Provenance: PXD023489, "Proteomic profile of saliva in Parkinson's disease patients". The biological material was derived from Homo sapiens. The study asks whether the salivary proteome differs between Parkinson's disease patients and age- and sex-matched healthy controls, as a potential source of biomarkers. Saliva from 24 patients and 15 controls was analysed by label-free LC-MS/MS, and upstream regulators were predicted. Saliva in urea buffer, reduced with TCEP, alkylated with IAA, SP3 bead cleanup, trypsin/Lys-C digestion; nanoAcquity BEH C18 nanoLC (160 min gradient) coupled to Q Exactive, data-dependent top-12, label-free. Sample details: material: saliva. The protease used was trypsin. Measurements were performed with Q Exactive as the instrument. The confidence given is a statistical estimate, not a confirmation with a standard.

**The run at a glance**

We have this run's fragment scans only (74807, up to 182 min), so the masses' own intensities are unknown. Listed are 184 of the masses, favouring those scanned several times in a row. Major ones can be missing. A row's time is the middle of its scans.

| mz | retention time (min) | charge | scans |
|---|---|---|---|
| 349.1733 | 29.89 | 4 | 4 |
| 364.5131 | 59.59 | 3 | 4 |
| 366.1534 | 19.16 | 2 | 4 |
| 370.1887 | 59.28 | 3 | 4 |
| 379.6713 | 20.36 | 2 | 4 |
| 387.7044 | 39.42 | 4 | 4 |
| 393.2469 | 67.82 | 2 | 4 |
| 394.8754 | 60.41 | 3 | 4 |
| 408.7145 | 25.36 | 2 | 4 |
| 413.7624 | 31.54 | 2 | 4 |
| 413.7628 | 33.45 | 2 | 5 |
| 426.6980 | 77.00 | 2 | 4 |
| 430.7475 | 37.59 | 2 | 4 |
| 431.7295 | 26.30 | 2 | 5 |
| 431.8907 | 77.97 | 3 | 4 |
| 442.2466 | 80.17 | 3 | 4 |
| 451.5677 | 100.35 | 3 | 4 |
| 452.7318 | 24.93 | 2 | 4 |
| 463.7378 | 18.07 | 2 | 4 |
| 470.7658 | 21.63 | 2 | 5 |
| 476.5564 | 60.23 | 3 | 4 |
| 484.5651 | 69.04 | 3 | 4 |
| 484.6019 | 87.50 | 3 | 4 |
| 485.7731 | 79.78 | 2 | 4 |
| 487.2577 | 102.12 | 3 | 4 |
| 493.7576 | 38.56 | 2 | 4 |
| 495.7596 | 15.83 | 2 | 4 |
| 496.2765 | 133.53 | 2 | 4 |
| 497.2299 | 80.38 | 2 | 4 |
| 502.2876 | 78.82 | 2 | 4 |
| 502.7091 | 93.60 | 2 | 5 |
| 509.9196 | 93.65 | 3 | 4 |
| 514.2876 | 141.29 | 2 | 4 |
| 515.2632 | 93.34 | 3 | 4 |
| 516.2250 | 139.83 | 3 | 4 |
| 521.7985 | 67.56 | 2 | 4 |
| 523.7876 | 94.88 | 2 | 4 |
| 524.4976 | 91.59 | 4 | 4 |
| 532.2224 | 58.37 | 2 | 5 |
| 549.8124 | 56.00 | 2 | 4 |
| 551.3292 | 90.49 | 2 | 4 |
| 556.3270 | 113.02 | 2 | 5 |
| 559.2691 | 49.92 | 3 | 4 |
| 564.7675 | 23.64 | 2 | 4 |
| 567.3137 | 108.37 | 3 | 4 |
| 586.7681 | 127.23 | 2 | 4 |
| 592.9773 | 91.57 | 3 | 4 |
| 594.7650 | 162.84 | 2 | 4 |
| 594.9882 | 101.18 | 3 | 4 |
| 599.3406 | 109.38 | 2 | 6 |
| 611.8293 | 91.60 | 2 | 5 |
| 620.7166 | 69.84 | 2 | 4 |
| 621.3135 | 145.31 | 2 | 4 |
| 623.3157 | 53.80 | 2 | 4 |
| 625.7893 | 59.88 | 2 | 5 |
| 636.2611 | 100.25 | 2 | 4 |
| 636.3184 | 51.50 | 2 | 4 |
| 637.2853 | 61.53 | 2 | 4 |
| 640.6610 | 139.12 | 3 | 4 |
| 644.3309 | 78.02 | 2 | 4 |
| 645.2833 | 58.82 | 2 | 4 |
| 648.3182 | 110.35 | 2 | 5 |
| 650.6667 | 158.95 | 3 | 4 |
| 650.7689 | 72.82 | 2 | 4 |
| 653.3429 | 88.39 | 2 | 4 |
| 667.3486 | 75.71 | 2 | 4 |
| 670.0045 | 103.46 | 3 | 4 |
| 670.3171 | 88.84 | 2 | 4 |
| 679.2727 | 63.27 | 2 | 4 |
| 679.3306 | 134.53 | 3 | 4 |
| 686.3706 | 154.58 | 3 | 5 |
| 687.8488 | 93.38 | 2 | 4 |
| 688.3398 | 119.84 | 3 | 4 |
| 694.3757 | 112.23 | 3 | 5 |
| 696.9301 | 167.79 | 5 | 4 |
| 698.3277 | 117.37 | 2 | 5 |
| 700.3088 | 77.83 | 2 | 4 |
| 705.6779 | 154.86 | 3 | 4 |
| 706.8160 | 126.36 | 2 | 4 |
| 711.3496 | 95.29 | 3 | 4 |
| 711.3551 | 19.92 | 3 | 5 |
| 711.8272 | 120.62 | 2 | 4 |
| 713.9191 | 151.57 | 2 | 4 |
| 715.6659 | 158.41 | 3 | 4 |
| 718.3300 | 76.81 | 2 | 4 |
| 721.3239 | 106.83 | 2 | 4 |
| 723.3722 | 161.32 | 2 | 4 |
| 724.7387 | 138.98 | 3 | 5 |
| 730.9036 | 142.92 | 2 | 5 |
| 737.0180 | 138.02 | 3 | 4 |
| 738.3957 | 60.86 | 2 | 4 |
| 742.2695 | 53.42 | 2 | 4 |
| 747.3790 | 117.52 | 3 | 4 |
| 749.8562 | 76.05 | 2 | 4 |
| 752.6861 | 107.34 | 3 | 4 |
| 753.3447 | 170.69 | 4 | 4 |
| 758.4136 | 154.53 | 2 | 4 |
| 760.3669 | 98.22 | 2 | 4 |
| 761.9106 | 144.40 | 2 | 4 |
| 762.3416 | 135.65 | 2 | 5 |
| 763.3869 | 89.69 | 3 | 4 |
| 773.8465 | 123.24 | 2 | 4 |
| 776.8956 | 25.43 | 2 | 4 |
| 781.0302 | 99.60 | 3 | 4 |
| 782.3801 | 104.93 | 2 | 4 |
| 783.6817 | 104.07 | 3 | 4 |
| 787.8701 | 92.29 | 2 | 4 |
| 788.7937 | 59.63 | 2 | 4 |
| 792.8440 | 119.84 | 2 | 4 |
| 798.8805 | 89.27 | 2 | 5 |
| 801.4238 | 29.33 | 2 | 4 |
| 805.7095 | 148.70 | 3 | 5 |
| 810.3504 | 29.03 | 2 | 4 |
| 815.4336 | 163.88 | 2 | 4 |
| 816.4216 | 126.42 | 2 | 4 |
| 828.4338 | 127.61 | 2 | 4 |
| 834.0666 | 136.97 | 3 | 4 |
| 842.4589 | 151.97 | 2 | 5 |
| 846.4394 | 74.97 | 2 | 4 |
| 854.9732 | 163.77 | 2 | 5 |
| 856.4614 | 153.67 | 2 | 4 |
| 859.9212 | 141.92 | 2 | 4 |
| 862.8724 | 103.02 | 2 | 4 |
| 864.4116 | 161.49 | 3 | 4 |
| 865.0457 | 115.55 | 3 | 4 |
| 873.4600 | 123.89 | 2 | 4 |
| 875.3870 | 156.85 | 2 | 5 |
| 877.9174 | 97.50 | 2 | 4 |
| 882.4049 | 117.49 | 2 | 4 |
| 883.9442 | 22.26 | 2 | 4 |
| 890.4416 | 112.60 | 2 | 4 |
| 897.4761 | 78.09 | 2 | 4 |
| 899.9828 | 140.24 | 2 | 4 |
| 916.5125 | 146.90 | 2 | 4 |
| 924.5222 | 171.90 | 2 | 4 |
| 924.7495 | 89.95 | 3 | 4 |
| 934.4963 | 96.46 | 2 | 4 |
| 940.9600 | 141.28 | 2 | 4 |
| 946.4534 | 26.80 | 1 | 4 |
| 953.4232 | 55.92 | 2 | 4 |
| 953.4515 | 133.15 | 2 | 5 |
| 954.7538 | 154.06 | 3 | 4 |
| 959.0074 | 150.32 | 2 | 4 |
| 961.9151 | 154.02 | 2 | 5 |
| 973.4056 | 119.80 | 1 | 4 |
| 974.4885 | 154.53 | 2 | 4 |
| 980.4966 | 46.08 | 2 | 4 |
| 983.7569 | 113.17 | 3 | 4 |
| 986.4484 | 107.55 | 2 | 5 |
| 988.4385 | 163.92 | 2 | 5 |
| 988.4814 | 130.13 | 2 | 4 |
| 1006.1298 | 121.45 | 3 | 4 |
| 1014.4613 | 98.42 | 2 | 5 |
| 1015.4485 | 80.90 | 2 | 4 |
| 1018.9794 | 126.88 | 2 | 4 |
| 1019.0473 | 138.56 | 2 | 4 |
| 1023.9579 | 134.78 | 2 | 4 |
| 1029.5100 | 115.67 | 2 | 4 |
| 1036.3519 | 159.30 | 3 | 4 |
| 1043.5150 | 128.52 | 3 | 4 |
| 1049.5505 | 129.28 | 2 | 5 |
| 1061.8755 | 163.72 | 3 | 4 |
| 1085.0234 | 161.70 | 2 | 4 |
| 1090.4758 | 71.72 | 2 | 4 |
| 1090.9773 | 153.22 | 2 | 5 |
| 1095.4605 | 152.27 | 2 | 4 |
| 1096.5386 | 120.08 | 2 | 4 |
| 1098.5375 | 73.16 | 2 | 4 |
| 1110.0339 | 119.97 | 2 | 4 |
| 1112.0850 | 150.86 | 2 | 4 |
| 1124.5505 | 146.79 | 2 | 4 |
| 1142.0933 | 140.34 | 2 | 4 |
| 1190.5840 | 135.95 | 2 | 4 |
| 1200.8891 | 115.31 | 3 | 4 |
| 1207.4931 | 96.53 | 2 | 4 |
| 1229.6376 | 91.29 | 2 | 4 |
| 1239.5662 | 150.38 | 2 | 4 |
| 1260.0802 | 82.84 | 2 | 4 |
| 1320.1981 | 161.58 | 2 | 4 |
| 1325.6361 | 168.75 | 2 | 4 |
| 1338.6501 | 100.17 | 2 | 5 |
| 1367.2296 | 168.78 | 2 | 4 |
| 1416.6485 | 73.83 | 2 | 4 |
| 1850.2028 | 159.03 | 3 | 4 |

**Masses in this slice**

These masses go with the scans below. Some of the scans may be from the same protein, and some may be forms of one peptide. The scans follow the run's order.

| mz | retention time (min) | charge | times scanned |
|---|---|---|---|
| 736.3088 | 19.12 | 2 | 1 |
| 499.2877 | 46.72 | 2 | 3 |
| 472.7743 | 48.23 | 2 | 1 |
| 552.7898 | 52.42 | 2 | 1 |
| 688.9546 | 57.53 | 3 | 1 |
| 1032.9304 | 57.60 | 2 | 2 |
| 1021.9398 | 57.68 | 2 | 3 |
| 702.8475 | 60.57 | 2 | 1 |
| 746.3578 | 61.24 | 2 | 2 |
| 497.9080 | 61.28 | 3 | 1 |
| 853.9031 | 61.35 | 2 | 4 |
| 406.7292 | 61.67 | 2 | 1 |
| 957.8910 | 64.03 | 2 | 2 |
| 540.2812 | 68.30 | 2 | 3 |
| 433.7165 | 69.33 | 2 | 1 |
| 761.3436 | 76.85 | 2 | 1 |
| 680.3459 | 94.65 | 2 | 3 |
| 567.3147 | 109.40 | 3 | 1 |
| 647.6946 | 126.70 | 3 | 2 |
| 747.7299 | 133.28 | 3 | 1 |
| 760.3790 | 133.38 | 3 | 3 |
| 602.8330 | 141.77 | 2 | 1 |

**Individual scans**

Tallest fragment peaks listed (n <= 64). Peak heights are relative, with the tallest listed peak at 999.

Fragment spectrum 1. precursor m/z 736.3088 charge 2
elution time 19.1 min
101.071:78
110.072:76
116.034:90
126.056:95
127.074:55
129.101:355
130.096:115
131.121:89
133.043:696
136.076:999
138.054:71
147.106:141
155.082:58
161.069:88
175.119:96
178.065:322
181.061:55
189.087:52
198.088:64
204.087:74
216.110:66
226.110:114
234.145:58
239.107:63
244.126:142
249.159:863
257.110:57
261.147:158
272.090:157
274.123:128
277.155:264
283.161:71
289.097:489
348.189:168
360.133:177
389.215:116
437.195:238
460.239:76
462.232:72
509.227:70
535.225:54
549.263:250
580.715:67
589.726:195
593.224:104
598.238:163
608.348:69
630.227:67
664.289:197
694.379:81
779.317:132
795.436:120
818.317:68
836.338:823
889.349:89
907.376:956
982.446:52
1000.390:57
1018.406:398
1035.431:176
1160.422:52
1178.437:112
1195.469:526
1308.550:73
Peak identities:
348.189 y3
462.232 y4
549.263 y5
664.289 y6
779.317 y7
836.338 y8
907.376 y9
1035.431 y10
1195.469 y11
598.238 y11(2+)
1308.550 y12
277.155 b2
129.101 y1-H2O
1018.406 y10-NH3
1178.437 y11-NH3
589.726 y11-NH3(2+)
249.159 a2
274.123 internal LC(cam)
289.097 internal C(cam)Q
360.133 internal C(cam)QA
101.071 Imm-Q
133.043 Imm-C(cam)
136.076 Imm-Y
Matches:
1. YLC(cam)QAGDDSNSNK | 99%

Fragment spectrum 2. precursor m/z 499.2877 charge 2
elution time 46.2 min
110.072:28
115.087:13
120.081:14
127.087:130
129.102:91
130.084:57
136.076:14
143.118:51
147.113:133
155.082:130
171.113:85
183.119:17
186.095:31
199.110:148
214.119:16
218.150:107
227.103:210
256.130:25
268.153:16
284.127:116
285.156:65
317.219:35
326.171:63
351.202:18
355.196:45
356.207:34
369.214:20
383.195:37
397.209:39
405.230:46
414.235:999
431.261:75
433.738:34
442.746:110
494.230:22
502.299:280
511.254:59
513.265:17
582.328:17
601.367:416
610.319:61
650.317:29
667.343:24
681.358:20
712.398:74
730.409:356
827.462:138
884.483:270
Peak identities:
147.113 y1
218.150 y2
317.219 y3
431.261 y4
502.299 y5
601.367 y6
730.409 y7
827.462 y8
414.235 y8(2+)
884.483 y9
442.746 y9(2+)
171.113 b2
397.209 b4
681.358 b7
129.102 y1-H2O
130.084 y1-NH3
712.398 y7-H2O
405.230 y8-H2O(2+)
433.738 y9-H2O(2+)
143.118 a2
369.214 a4
127.087 internal GP-CO
155.082 internal GP
214.119 internal NV
227.103 internal PE
285.156 internal VAN
326.171 internal PEV
383.195 internal GPEV
511.254 internal PEVAN
610.319 internal PEVANV
Matches:
1. LGPEVANVAK | 99%

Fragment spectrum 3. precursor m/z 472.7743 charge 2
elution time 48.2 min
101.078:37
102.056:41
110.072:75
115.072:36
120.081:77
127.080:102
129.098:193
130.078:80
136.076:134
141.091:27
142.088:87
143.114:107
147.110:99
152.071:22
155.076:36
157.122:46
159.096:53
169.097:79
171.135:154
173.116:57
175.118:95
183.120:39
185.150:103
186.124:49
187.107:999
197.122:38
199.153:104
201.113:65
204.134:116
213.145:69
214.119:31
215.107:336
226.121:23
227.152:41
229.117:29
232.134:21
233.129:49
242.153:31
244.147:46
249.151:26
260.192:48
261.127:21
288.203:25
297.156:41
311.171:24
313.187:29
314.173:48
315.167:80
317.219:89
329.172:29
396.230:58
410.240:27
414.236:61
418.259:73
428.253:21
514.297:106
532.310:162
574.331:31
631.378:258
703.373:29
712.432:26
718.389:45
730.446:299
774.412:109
Peak identities:
204.134 y2
317.219 y3
532.310 y5
631.378 y6
730.446 y7
314.173 b3
186.124 y2-H2O
514.297 y5-H2O
712.432 y7-H2O
187.107 a2
214.119 internal VN
297.156 internal VNT-H2O
313.187 internal VVN
315.167 internal VNT
414.236 internal VVNT
428.253 internal VNTL
Matches:
1. DVVVNTLGK | 99%

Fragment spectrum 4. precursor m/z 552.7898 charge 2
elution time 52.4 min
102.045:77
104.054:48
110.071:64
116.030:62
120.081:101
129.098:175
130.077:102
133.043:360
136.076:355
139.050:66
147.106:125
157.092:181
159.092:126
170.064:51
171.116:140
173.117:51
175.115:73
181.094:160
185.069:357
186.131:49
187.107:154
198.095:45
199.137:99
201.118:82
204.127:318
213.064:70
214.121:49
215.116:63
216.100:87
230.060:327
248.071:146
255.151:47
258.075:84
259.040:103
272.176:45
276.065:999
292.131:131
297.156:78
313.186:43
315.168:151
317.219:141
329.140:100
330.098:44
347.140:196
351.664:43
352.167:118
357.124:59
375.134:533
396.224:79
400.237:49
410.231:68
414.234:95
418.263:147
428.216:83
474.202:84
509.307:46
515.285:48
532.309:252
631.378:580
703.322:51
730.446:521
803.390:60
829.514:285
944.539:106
Compared with scan 3, the neutral mass is about 160.03 Da heavier. Shared peaks include scan 3's y3, y5, y6 and y7. Moved by the same mass: scan 3's b3 to 474.202 (b4 here).
Peak identities:
317.219 y3
418.263 y4
532.309 y5
631.378 y6
730.446 y7
829.514 y8
944.539 y9
276.065 b2
375.134 b3
474.202 b4
187.107 y2-NH3
515.285 y5-NH3
357.124 b3-H2O
133.043 a1
248.071 a2
347.140 a3
297.156 internal VNT-H2O
313.186 internal VVN
315.168 internal VNT
414.234 internal VVNT
Matches:
1. C(cam)DVVVNTLGK | 99%

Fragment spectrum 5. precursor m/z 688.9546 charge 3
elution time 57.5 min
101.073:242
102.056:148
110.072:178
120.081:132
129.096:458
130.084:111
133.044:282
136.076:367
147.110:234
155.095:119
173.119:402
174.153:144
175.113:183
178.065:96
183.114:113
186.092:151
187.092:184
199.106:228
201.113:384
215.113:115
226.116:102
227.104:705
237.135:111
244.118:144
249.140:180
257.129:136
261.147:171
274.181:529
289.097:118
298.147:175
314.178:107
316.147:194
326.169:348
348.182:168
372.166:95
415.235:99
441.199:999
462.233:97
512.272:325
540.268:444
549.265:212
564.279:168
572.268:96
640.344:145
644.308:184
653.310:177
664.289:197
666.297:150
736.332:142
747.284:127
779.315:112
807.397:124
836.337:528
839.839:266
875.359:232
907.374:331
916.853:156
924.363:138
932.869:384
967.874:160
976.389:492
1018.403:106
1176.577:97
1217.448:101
Peak identities: none made
Matches: not identified

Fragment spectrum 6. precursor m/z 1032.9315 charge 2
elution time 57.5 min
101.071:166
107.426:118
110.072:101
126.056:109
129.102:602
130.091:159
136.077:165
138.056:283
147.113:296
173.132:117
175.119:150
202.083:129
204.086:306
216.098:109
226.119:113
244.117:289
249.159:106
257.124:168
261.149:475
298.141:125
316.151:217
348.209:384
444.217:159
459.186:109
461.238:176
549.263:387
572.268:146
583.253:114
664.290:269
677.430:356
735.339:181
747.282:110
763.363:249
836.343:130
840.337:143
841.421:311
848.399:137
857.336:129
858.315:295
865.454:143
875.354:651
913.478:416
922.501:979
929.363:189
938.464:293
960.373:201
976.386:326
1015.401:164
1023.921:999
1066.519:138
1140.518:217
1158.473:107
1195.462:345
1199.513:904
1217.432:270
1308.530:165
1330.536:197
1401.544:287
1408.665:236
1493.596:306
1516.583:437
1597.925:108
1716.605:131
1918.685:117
Peak identities:
147.113 y1
549.263 y5
664.290 y6
858.315 y8
929.363 y9
1217.432 y11
1330.536 y12
1493.596 y13
875.354 y16(2+)
976.386 y18(2+)
316.151 b3
444.217 b5
572.268 b6
735.339 b7
848.399 b8
1401.544 b13
1516.583 b14
129.102 y1-H2O
298.141 b3-H2O
1023.921 p-H2O(2+)
257.124 internal AGQ
101.071 Imm-Q
136.077 Imm-Y
Matches:
1. LSDAGQYLC(cam)QAGDDSNSNK and a sodium ion in place of a proton (+21.982 Da), position not fixed by the fragments | 90%

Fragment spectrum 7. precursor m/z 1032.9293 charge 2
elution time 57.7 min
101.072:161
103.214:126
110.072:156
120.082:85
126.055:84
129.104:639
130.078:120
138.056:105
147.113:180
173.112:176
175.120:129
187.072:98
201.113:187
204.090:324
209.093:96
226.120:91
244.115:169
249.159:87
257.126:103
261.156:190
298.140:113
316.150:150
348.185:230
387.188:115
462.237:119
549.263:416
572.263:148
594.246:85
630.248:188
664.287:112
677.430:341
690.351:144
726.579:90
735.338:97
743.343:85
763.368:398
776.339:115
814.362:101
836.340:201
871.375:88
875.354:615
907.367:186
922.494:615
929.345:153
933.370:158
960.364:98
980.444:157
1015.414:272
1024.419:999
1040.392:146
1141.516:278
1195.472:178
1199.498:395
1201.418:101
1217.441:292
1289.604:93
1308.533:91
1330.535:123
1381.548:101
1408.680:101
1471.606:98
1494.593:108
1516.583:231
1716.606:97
The same precursor as scan 6 and at about the same time. Shared peaks include scan 6's b14, y1, y5, y6, y9, y11, y12 and y16(2+).
Peak identities:
147.113 y1
261.156 y2
348.185 y3
462.237 y4
549.263 y5
664.287 y6
929.345 y9
1217.441 y11
1330.535 y12
875.354 y16(2+)
316.150 b3
387.188 b4
572.263 b6
735.338 b7
1516.583 b14
1040.392 y10-NH3
298.140 b3-H2O
1024.419 p-NH3(2+)
257.126 internal AGQ
101.072 Imm-Q
Matches:
1. LSDAGQYLC(cam)QAGDDSNSNK + a sodium ion in place of a proton (+21.982 Da) (site open) | 90%

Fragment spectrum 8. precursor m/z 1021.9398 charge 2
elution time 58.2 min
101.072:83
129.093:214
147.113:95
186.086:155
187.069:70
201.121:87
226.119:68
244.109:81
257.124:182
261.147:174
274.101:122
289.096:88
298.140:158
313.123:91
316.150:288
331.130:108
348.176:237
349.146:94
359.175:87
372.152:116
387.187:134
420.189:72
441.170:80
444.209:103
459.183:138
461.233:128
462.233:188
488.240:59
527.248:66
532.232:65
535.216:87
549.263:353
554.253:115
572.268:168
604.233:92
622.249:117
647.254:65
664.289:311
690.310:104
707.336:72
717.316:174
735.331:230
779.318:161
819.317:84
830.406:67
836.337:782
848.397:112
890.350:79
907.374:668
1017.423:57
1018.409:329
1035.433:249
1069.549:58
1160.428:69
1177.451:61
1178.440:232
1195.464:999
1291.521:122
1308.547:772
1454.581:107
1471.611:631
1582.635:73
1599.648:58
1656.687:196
Against scan 7, this peptide measures about 21.98 Da lighter. Shared peaks include scan 7's b3, b4, b6, b7, y1, y4, y5 and y6. Shifted by that mass: scan 7's y9 to 907.374, y11 to 1195.464, y12 to 1308.547.
Peak identities:
147.113 y1
462.233 y4
549.263 y5
664.289 y6
779.318 y7
836.337 y8
907.374 y9
1035.433 y10
1195.464 y11
1308.547 y12
1471.611 y13
1656.687 y15
201.121 b2
316.150 b3
387.187 b4
444.209 b5
572.268 b6
735.331 b7
532.232 y5-NH3
819.317 y8-NH3
890.350 y9-NH3
1017.423 y10-H2O
1018.409 y10-NH3
1177.451 y11-H2O
1178.440 y11-NH3
1291.521 y12-NH3
1454.581 y13-NH3
1582.635 y14-NH3
298.140 b3-H2O
554.253 b6-H2O
717.316 b7-H2O
830.406 b8-H2O
707.336 a7
186.086 internal GQ
187.069 internal DA
257.124 internal AGQ
274.101 internal SDA
289.096 internal C(cam)Q
372.152 internal DAGQ
420.189 internal AGQY
101.072 Imm-Q
Matches:
1. LSDAGQYLC(cam)QAGDDSNSNK | 99%

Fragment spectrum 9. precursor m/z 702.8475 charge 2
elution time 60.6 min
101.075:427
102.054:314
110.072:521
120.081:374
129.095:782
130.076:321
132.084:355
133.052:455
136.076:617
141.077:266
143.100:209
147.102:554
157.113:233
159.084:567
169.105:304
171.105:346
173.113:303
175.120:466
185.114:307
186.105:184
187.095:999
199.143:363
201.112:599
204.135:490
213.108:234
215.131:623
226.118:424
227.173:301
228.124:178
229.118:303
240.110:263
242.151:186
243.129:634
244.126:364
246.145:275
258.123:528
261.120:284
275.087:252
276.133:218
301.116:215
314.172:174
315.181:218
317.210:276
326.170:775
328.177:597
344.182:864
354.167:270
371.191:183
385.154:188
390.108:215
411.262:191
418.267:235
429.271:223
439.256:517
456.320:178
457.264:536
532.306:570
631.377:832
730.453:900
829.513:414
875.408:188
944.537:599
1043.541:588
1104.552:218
Relative to scan 4, this peptide measures about 300.12 Da heavier. The peaks in common include that scan's y4, y5, y6, y7, y8 and y9.
Peak identities:
204.135 y2
418.267 y4
532.306 y5
631.377 y6
730.453 y7
829.513 y8
944.537 y9
1104.552 y10
301.116 b3
102.054 Imm-E
Matches:
1. GENC(cam)DVVVNTLGK | 90%

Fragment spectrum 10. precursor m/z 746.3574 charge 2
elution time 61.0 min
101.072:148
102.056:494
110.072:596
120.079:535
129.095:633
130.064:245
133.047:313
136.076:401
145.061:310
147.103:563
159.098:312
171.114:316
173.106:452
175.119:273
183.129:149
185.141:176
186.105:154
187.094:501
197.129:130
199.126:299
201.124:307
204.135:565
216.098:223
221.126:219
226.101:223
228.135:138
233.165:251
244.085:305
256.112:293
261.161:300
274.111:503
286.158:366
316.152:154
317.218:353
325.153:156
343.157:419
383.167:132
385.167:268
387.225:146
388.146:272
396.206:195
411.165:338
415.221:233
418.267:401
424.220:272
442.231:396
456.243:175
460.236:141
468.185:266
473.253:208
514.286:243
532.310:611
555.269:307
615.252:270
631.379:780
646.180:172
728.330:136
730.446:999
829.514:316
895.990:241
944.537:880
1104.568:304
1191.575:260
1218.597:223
Relative to scan 9, the neutral mass is about 87.02 Da heavier. The peaks in common include that scan's y2, y4, y5, y6, y7, y8, y9 and y10. Moved by the same mass: scan 9's b3 to 388.146 (b4 here).
Peak identities:
204.135 y2
317.218 y3
418.267 y4
532.310 y5
631.379 y6
730.446 y7
829.514 y8
944.537 y9
1104.568 y10
145.061 b2
388.146 b4
646.180 b6-NH3
102.056 Imm-E
Matches:
1. SGENC(cam)DVVVNTLGK | 99%

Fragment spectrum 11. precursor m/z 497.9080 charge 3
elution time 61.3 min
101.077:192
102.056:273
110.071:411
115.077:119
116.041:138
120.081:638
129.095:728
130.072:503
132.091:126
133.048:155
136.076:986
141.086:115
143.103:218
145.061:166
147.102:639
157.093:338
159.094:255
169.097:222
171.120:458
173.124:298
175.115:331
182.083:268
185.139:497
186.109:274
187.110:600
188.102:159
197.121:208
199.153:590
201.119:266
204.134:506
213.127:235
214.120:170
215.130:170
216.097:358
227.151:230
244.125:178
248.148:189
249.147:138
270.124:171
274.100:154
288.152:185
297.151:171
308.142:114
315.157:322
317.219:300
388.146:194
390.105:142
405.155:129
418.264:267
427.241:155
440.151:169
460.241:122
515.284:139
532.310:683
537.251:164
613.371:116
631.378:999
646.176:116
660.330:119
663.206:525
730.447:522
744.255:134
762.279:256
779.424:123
The same neutral mass as scan 10, at another charge and at about the same time. Recurring here: scan 10's b2, b4, y2, y3, y4, y5, y6 and y7.
Peak identities:
204.134 y2
317.219 y3
418.264 y4
532.310 y5
631.378 y6
730.447 y7
145.061 b2
274.100 b3
388.146 b4
663.206 b6
762.279 b7
187.110 y2-NH3
515.284 y5-NH3
613.371 y6-H2O
646.176 b6-NH3
102.056 Imm-E
Matches:
1. SGENC(cam)DVVVNTLGK | 99%

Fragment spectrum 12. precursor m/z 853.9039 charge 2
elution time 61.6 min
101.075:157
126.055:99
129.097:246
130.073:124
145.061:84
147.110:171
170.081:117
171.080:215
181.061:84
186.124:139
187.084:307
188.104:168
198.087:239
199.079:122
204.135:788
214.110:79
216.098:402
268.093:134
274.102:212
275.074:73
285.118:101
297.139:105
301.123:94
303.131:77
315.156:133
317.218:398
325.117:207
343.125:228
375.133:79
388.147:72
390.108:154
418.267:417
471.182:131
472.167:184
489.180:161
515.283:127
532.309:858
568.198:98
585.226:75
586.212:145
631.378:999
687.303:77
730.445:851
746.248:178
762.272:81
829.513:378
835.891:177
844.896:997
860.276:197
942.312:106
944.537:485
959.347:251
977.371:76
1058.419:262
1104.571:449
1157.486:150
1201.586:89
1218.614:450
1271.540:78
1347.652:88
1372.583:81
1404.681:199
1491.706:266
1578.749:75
Relative to scan 11, this peptide measures about 215.09 Da heavier. Recurring here: scan 11's y2, y3, y4, y5, y6 and y7. Moved by the same mass: scan 11's b7 to 977.371 (b9 here).
Peak identities:
204.135 y2
317.218 y3
418.267 y4
532.309 y5
631.378 y6
730.445 y7
829.513 y8
944.537 y9
1104.571 y10
1218.614 y11
1347.652 y12
1404.681 y13
1491.706 y14
1578.749 y15
216.098 b2
303.131 b3
977.371 b9
186.124 y2-H2O
515.283 y5-NH3
1201.586 y11-NH3
198.087 b2-H2O
285.118 b3-H2O
343.125 b4-NH3
471.182 b5-H2O
472.167 b5-NH3
585.226 b6-H2O
586.212 b6-NH3
746.248 b7-NH3
860.276 b8-H2O
959.347 b9-H2O
1058.419 b10-H2O
1157.486 b11-H2O
1271.540 b12-H2O
1372.583 b13-H2O
188.104 a2
844.896 p-H2O(2+)
145.061 internal SG
274.102 internal SGE
375.133 internal C(cam)DV
388.147 internal SGEN
390.108 internal NC(cam)D
Matches:
1. QSSGENC(cam)DVVVNTLGK | 99%

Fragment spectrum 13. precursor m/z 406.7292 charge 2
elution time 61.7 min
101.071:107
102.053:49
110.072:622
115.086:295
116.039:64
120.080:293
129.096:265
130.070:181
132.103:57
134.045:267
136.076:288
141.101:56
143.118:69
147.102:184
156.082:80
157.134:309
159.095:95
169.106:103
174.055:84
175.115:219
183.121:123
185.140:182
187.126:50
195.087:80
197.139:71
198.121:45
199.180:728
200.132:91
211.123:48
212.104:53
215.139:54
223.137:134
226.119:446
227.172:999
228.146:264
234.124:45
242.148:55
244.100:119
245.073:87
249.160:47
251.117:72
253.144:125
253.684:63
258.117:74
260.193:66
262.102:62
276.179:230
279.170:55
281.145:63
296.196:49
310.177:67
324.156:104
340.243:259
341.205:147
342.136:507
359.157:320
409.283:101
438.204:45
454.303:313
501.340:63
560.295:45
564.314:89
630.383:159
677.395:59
Peak identities:
134.045 y1
262.102 y2
359.157 y3
454.303 b4
199.180 a2
101.071 Imm-Q
Matches:
1. ILLNPQD | 45%

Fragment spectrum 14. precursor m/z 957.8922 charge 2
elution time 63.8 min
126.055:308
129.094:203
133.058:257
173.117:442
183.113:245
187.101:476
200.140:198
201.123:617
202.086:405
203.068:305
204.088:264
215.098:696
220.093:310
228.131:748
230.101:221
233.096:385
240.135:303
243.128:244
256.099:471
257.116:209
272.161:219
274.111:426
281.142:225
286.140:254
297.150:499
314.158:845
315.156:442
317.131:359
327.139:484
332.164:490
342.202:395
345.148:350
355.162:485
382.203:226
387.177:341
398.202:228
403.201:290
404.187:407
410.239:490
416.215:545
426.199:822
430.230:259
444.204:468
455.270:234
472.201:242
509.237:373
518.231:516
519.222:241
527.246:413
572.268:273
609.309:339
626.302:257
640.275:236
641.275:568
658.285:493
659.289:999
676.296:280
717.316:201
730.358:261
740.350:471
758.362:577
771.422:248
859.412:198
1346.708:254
Compared with scan 8, the neutral mass is about 128.10 Da lighter. The peaks in common include scan 8's b2, b5 and b6.
Peak identities:
220.093 y2
201.123 b2
444.204 b5
572.268 b6
202.086 y2-H2O
203.068 y2-NH3
183.113 b2-H2O
426.199 b5-H2O
717.316 b7-H2O
416.215 a5
Matches:
1. LSDAGQYLC(cam)QAGDDSNSN | 60%

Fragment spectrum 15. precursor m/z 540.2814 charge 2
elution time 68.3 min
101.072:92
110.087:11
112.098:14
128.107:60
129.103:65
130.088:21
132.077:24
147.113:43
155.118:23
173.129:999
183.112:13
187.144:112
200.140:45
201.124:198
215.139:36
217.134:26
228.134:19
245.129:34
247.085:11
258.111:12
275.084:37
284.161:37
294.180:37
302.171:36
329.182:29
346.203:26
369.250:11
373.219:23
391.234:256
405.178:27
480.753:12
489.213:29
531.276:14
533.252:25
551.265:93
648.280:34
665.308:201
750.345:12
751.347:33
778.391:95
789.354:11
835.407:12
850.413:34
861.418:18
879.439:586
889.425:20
Peak identities:
147.113 y1
294.180 y2
391.234 y3
551.265 y4
665.308 y5
778.391 y6
879.439 y7
201.124 b2
302.171 b3
129.103 y1-H2O
130.088 y1-NH3
533.252 y4-H2O
648.280 y5-NH3
480.753 y8-H2O(2+)
183.112 b2-H2O
284.161 b3-H2O
173.129 a2
531.276 p-H2O(2+)
187.144 internal TI-CO
200.140 internal IN-CO
215.139 internal TI
217.134 internal PF-CO
228.134 internal IN
245.129 internal PF
329.182 internal TIN
489.213 internal TINC(cam)
Matches:
1. TVTINC(cam)PFK | 99%

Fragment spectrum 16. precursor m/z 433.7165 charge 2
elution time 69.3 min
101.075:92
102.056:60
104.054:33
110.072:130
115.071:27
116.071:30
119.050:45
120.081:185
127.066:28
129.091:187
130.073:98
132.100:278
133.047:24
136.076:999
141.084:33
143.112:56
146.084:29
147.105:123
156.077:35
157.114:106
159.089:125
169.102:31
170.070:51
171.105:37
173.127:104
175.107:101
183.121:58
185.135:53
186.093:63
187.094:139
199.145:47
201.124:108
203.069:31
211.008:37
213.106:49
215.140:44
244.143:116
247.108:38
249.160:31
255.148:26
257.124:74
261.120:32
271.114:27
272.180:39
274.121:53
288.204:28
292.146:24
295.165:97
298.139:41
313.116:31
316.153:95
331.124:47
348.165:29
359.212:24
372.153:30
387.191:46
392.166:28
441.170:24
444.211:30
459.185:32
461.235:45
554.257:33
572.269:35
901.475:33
Compared with scan 8, this peptide measures about 1176.45 Da lighter. The peaks in common include scan 8's b2, b3, b4, b5 and b6. Shifted by that mass: that scan's y12 to 132.100 (y1 here), y13 to 295.165 (y2 here).
Peak identities:
132.100 y1
295.165 y2
201.124 b2
316.153 b3
387.191 b4
444.211 b5
572.269 b6
298.139 b3-H2O
554.257 b6-H2O
173.127 a2
257.124 internal AGQ
331.124 internal SDAG
372.153 internal DAGQ
136.076 Imm-Y
Matches:
1. LSDAGQYL | 98%

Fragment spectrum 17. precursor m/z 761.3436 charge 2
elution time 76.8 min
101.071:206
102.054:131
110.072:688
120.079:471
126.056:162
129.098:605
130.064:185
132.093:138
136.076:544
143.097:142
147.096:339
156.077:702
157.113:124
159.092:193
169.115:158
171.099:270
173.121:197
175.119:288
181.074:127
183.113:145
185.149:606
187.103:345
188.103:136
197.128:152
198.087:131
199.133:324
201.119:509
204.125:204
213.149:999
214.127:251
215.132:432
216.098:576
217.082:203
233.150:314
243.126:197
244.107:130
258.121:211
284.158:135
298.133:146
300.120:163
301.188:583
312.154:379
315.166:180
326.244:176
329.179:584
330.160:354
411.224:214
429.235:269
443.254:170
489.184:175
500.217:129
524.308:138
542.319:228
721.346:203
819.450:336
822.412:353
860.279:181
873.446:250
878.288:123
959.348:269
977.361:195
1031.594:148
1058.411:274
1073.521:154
Compared with scan 12, this peptide measures about 185.12 Da lighter. Shared peaks include that scan's b2 and b9. Shifted by that mass: scan 12's y4 to 233.150 (y2 here).
Peak identities:
233.150 y2
216.098 b2
489.184 b5
878.288 b8
977.361 b9
329.179 y3-H2O
330.160 y3-NH3
429.235 y4-NH3
198.087 b2-H2O
860.279 b8-H2O
959.348 b9-H2O
1058.411 b10-H2O
101.071 a1
188.103 a2
315.166 internal VNT
102.054 Imm-E
Matches:
1. QSSGENC(cam)DVVVNTL | 80%

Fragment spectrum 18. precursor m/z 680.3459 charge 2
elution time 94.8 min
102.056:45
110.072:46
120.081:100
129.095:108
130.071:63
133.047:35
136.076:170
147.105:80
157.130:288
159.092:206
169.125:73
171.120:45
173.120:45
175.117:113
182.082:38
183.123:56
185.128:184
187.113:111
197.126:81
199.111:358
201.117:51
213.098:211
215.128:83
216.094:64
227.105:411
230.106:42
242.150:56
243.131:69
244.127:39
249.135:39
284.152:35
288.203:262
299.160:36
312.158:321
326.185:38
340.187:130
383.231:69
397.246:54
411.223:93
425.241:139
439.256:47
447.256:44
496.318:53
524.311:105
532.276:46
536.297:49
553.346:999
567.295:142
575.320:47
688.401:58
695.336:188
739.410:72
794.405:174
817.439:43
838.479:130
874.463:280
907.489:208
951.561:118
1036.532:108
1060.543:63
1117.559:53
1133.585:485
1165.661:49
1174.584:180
Peak identities:
175.117 y1
288.203 y2
532.276 y4
695.336 y5
794.405 y6
907.489 y7
1036.532 y8
1133.585 y9
567.295 y9(2+)
227.105 b2
340.187 internal PEL
439.256 internal PELV
102.056 Imm-E
136.076 Imm-Y
Matches:
1. PEPELVYEDLR | 99%

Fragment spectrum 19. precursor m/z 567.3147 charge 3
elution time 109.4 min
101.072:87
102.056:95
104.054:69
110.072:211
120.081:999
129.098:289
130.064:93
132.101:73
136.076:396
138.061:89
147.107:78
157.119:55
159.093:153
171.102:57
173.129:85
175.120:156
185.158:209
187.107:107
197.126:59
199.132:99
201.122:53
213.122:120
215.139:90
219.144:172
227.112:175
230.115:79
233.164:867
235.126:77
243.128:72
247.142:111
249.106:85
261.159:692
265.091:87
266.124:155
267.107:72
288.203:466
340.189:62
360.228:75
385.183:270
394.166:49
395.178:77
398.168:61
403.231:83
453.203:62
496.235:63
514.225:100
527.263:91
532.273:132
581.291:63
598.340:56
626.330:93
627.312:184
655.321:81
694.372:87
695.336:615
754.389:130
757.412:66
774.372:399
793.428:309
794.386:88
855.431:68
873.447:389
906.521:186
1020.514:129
Compared with scan 18, the neutral mass is about 340.25 Da heavier. Recurring here: that scan's y1, y2, y4 and y5.
Peak identities:
175.120 y1
288.203 y2
403.231 y3
532.273 y4
695.336 y5
906.521 b8
102.056 Imm-E
136.076 Imm-Y
Matches:
1. VLKPEPELVYEDLR | 90%

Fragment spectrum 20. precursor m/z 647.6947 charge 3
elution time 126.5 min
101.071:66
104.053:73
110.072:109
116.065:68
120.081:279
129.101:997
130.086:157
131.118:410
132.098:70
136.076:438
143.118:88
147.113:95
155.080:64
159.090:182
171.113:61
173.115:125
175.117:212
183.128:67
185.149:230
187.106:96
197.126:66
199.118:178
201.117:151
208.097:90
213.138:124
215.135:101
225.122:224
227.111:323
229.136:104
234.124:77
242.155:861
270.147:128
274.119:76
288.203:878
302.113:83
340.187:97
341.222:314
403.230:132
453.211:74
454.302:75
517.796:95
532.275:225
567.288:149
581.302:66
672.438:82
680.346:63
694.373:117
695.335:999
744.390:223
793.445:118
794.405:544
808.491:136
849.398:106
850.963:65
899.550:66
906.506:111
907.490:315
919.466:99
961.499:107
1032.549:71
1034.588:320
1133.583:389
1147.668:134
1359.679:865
Against scan 19, this peptide measures about 241.14 Da heavier. The peaks in common include that scan's y1, y2, y3, y4 and y5. Moved by the same mass: scan 19's b8 to 1147.668 (b10 here).
Peak identities:
175.117 y1
288.203 y2
403.230 y3
532.275 y4
695.335 y5
794.405 y6
907.490 y7
1133.583 y9
1359.679 y11
680.346 y11(2+)
744.390 y12(2+)
341.222 b3
454.302 b4
808.491 b7
1034.588 b9
517.796 b9(2+)
1147.668 b10
225.122 b2-NH3
340.187 internal PEL
101.071 Imm-Q
136.076 Imm-Y
Matches:
1. LQVLKPEPELVYEDLR | 99%

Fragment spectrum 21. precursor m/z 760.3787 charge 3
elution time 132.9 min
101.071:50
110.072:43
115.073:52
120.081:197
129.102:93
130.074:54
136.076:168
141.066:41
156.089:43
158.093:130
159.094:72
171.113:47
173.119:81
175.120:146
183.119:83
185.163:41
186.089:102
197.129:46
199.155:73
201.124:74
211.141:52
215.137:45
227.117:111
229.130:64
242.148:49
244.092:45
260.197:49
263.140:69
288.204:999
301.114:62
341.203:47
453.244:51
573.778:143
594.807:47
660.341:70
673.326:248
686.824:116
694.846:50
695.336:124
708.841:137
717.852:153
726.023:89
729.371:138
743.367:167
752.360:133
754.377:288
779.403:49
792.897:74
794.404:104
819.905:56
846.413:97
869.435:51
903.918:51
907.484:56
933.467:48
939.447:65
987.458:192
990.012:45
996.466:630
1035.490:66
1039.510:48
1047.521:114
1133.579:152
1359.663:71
Against scan 20, the neutral mass is about 338.05 Da heavier. Shared peaks include that scan's y1, y2, y5, y6, y7 and y9. Moved by the same mass, divided by the ion's charge: scan 20's b9(2+) to 686.824 (b12(2+) here).
Peak identities:
175.120 y1
288.204 y2
695.336 y5
794.404 y6
907.484 y7
1133.579 y9
819.905 y13(2+)
869.435 y14(2+)
933.467 y15(2+)
990.012 y16(2+)
660.341 y16(3+)
1047.521 y17(2+)
186.089 b2
301.114 b3
573.778 b10(2+)
686.824 b12(2+)
743.367 b13(2+)
792.897 b14(2+)
996.466 b17(2+)
987.458 b17-H2O(2+)
158.093 a2
754.377 p-H2O(3+)
242.148 internal LQ
263.140 internal VY
101.071 Imm-Q
136.076 Imm-Y
Matches:
1. NADLQVLKPEPELVYEDLR plus a calcium ion in place of two protons (+37.947 Da), site not determined | 90%

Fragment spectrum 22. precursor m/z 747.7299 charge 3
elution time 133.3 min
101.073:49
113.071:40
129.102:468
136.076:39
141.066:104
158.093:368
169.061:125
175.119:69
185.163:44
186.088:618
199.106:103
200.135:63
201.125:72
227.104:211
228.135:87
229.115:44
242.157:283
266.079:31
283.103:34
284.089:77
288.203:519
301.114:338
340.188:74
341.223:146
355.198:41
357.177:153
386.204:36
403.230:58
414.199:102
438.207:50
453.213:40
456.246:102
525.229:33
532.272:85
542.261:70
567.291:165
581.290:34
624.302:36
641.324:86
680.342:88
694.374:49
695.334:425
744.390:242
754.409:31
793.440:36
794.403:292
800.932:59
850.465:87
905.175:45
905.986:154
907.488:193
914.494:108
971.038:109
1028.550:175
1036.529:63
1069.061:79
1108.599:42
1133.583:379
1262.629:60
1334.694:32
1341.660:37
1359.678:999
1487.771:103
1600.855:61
Relative to scan 21, the neutral mass is about 37.95 Da lighter. The peaks in common include that scan's b2, b3, y1, y2, y5, y6, y7 and y9. Moved by the same mass, divided by the ion's charge: scan 21's y13(2+) to 800.932, y14(2+) to 850.465, y15(2+) to 914.494, y16(2+) to 971.038, y17(2+) to 1028.550.
Peak identities:
175.119 y1
288.203 y2
403.230 y3
532.272 y4
695.334 y5
794.403 y6
907.488 y7
1036.529 y8
1133.583 y9
567.291 y9(2+)
1262.629 y10
1359.678 y11
680.342 y11(2+)
1487.771 y12
744.390 y12(2+)
1600.855 y13
800.932 y13(2+)
850.465 y14(2+)
914.494 y15(2+)
971.038 y16(2+)
1028.550 y17(2+)
186.088 b2
301.114 b3
414.199 b4
542.261 b5
641.324 b6
754.409 b7
1108.599 b10
1334.694 b12
386.204 y3-NH3
1341.660 y11-H2O
905.986 y15-NH3(2+)
169.061 b2-NH3
283.103 b3-H2O
284.089 b3-NH3
525.229 b5-NH3
624.302 b6-NH3
158.093 a2
199.106 internal PE-CO
227.104 internal PE
228.135 internal QV
340.188 internal PEL
355.198 internal KPE
357.177 internal DLQ
456.246 internal DLQV
136.076 Imm-Y
Matches:
1. NADLQVLKPEPELVYEDLR | 99%

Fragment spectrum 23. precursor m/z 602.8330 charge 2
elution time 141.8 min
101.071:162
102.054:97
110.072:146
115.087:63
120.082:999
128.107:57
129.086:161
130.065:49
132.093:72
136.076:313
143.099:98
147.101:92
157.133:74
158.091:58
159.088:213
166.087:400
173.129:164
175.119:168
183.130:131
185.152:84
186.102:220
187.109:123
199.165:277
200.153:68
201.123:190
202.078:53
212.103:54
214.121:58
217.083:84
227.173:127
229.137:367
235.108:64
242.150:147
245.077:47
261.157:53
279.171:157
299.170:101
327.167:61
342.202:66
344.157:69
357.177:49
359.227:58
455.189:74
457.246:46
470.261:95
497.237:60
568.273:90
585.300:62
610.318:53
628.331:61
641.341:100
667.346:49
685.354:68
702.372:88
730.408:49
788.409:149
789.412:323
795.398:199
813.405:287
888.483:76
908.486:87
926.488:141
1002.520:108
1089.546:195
Peak identities:
166.087 y1
279.171 y2
342.202 b3
470.261 b4
628.331 b6
685.354 b7
813.405 b8
926.488 b9
610.318 b6-H2O
667.346 b7-H2O
795.398 b8-H2O
908.486 b9-H2O
201.123 a2
299.170 internal IQG
344.157 internal QGTG
357.177 internal DIQ
101.071 Imm-Q
120.082 Imm-F
Matches:
1. LDIQGTGQLLF | 99%

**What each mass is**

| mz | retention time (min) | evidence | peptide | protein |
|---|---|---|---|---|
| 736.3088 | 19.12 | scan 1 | YLC(cam)QAGDDSNSNK | PIGR |
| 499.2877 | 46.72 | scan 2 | LGPEVANVAK | PIGR |
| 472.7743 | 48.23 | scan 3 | DVVVNTLGK | PIGR |
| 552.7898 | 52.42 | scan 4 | C(cam)DVVVNTLGK | PIGR |
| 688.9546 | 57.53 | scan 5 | unknown | - |
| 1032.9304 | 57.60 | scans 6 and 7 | LSDAGQYLC(cam)QAGDDSNSNK, carrying a sodium ion in place of a proton (+21.982 Da) at an undetermined site | PIGR |
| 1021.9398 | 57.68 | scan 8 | LSDAGQYLC(cam)QAGDDSNSNK | PIGR |
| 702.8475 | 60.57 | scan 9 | GENC(cam)DVVVNTLGK | PIGR |
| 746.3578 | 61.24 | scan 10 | SGENC(cam)DVVVNTLGK | PIGR |
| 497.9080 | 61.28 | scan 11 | SGENC(cam)DVVVNTLGK | PIGR |
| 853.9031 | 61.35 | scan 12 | QSSGENC(cam)DVVVNTLGK | PIGR |
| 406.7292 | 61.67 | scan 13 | ILLNPQD (only a guess) | PIGR, if the peptide is right |
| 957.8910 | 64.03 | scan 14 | LSDAGQYLC(cam)QAGDDSNSN (uncertain) | PIGR, if the peptide is right |
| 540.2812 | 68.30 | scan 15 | TVTINC(cam)PFK | PIGR |
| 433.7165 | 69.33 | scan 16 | LSDAGQYL | PIGR |
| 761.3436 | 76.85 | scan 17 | QSSGENC(cam)DVVVNTL (uncertain) | PIGR, if the peptide is right |
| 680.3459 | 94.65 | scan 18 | PEPELVYEDLR | PIGR |
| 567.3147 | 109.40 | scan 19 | VLKPEPELVYEDLR | PIGR |
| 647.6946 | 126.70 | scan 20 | LQVLKPEPELVYEDLR | PIGR |
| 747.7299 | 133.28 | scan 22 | NADLQVLKPEPELVYEDLR | PIGR |
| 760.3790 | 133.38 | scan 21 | NADLQVLKPEPELVYEDLR, carrying a calcium ion in place of two protons (+37.947 Da) at an undetermined site | PIGR |
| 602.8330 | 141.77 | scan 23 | LDIQGTGQLLF | PIGR |

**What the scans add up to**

- Scans 1, 2, 3, 4, 6, 7, 8, 9, 10, 11, 12, 15, 16, 18, 19, 20, 21, 22 and 23: 15 peptides of Polymeric immunoglobulin receptor (PIGR, P01833). These scans cover residues 147-155, 193-203, 212-230, 232-250, 259-268 and 273-288 of its 764 residues. Scans 13, 14 and 17 may belong here too.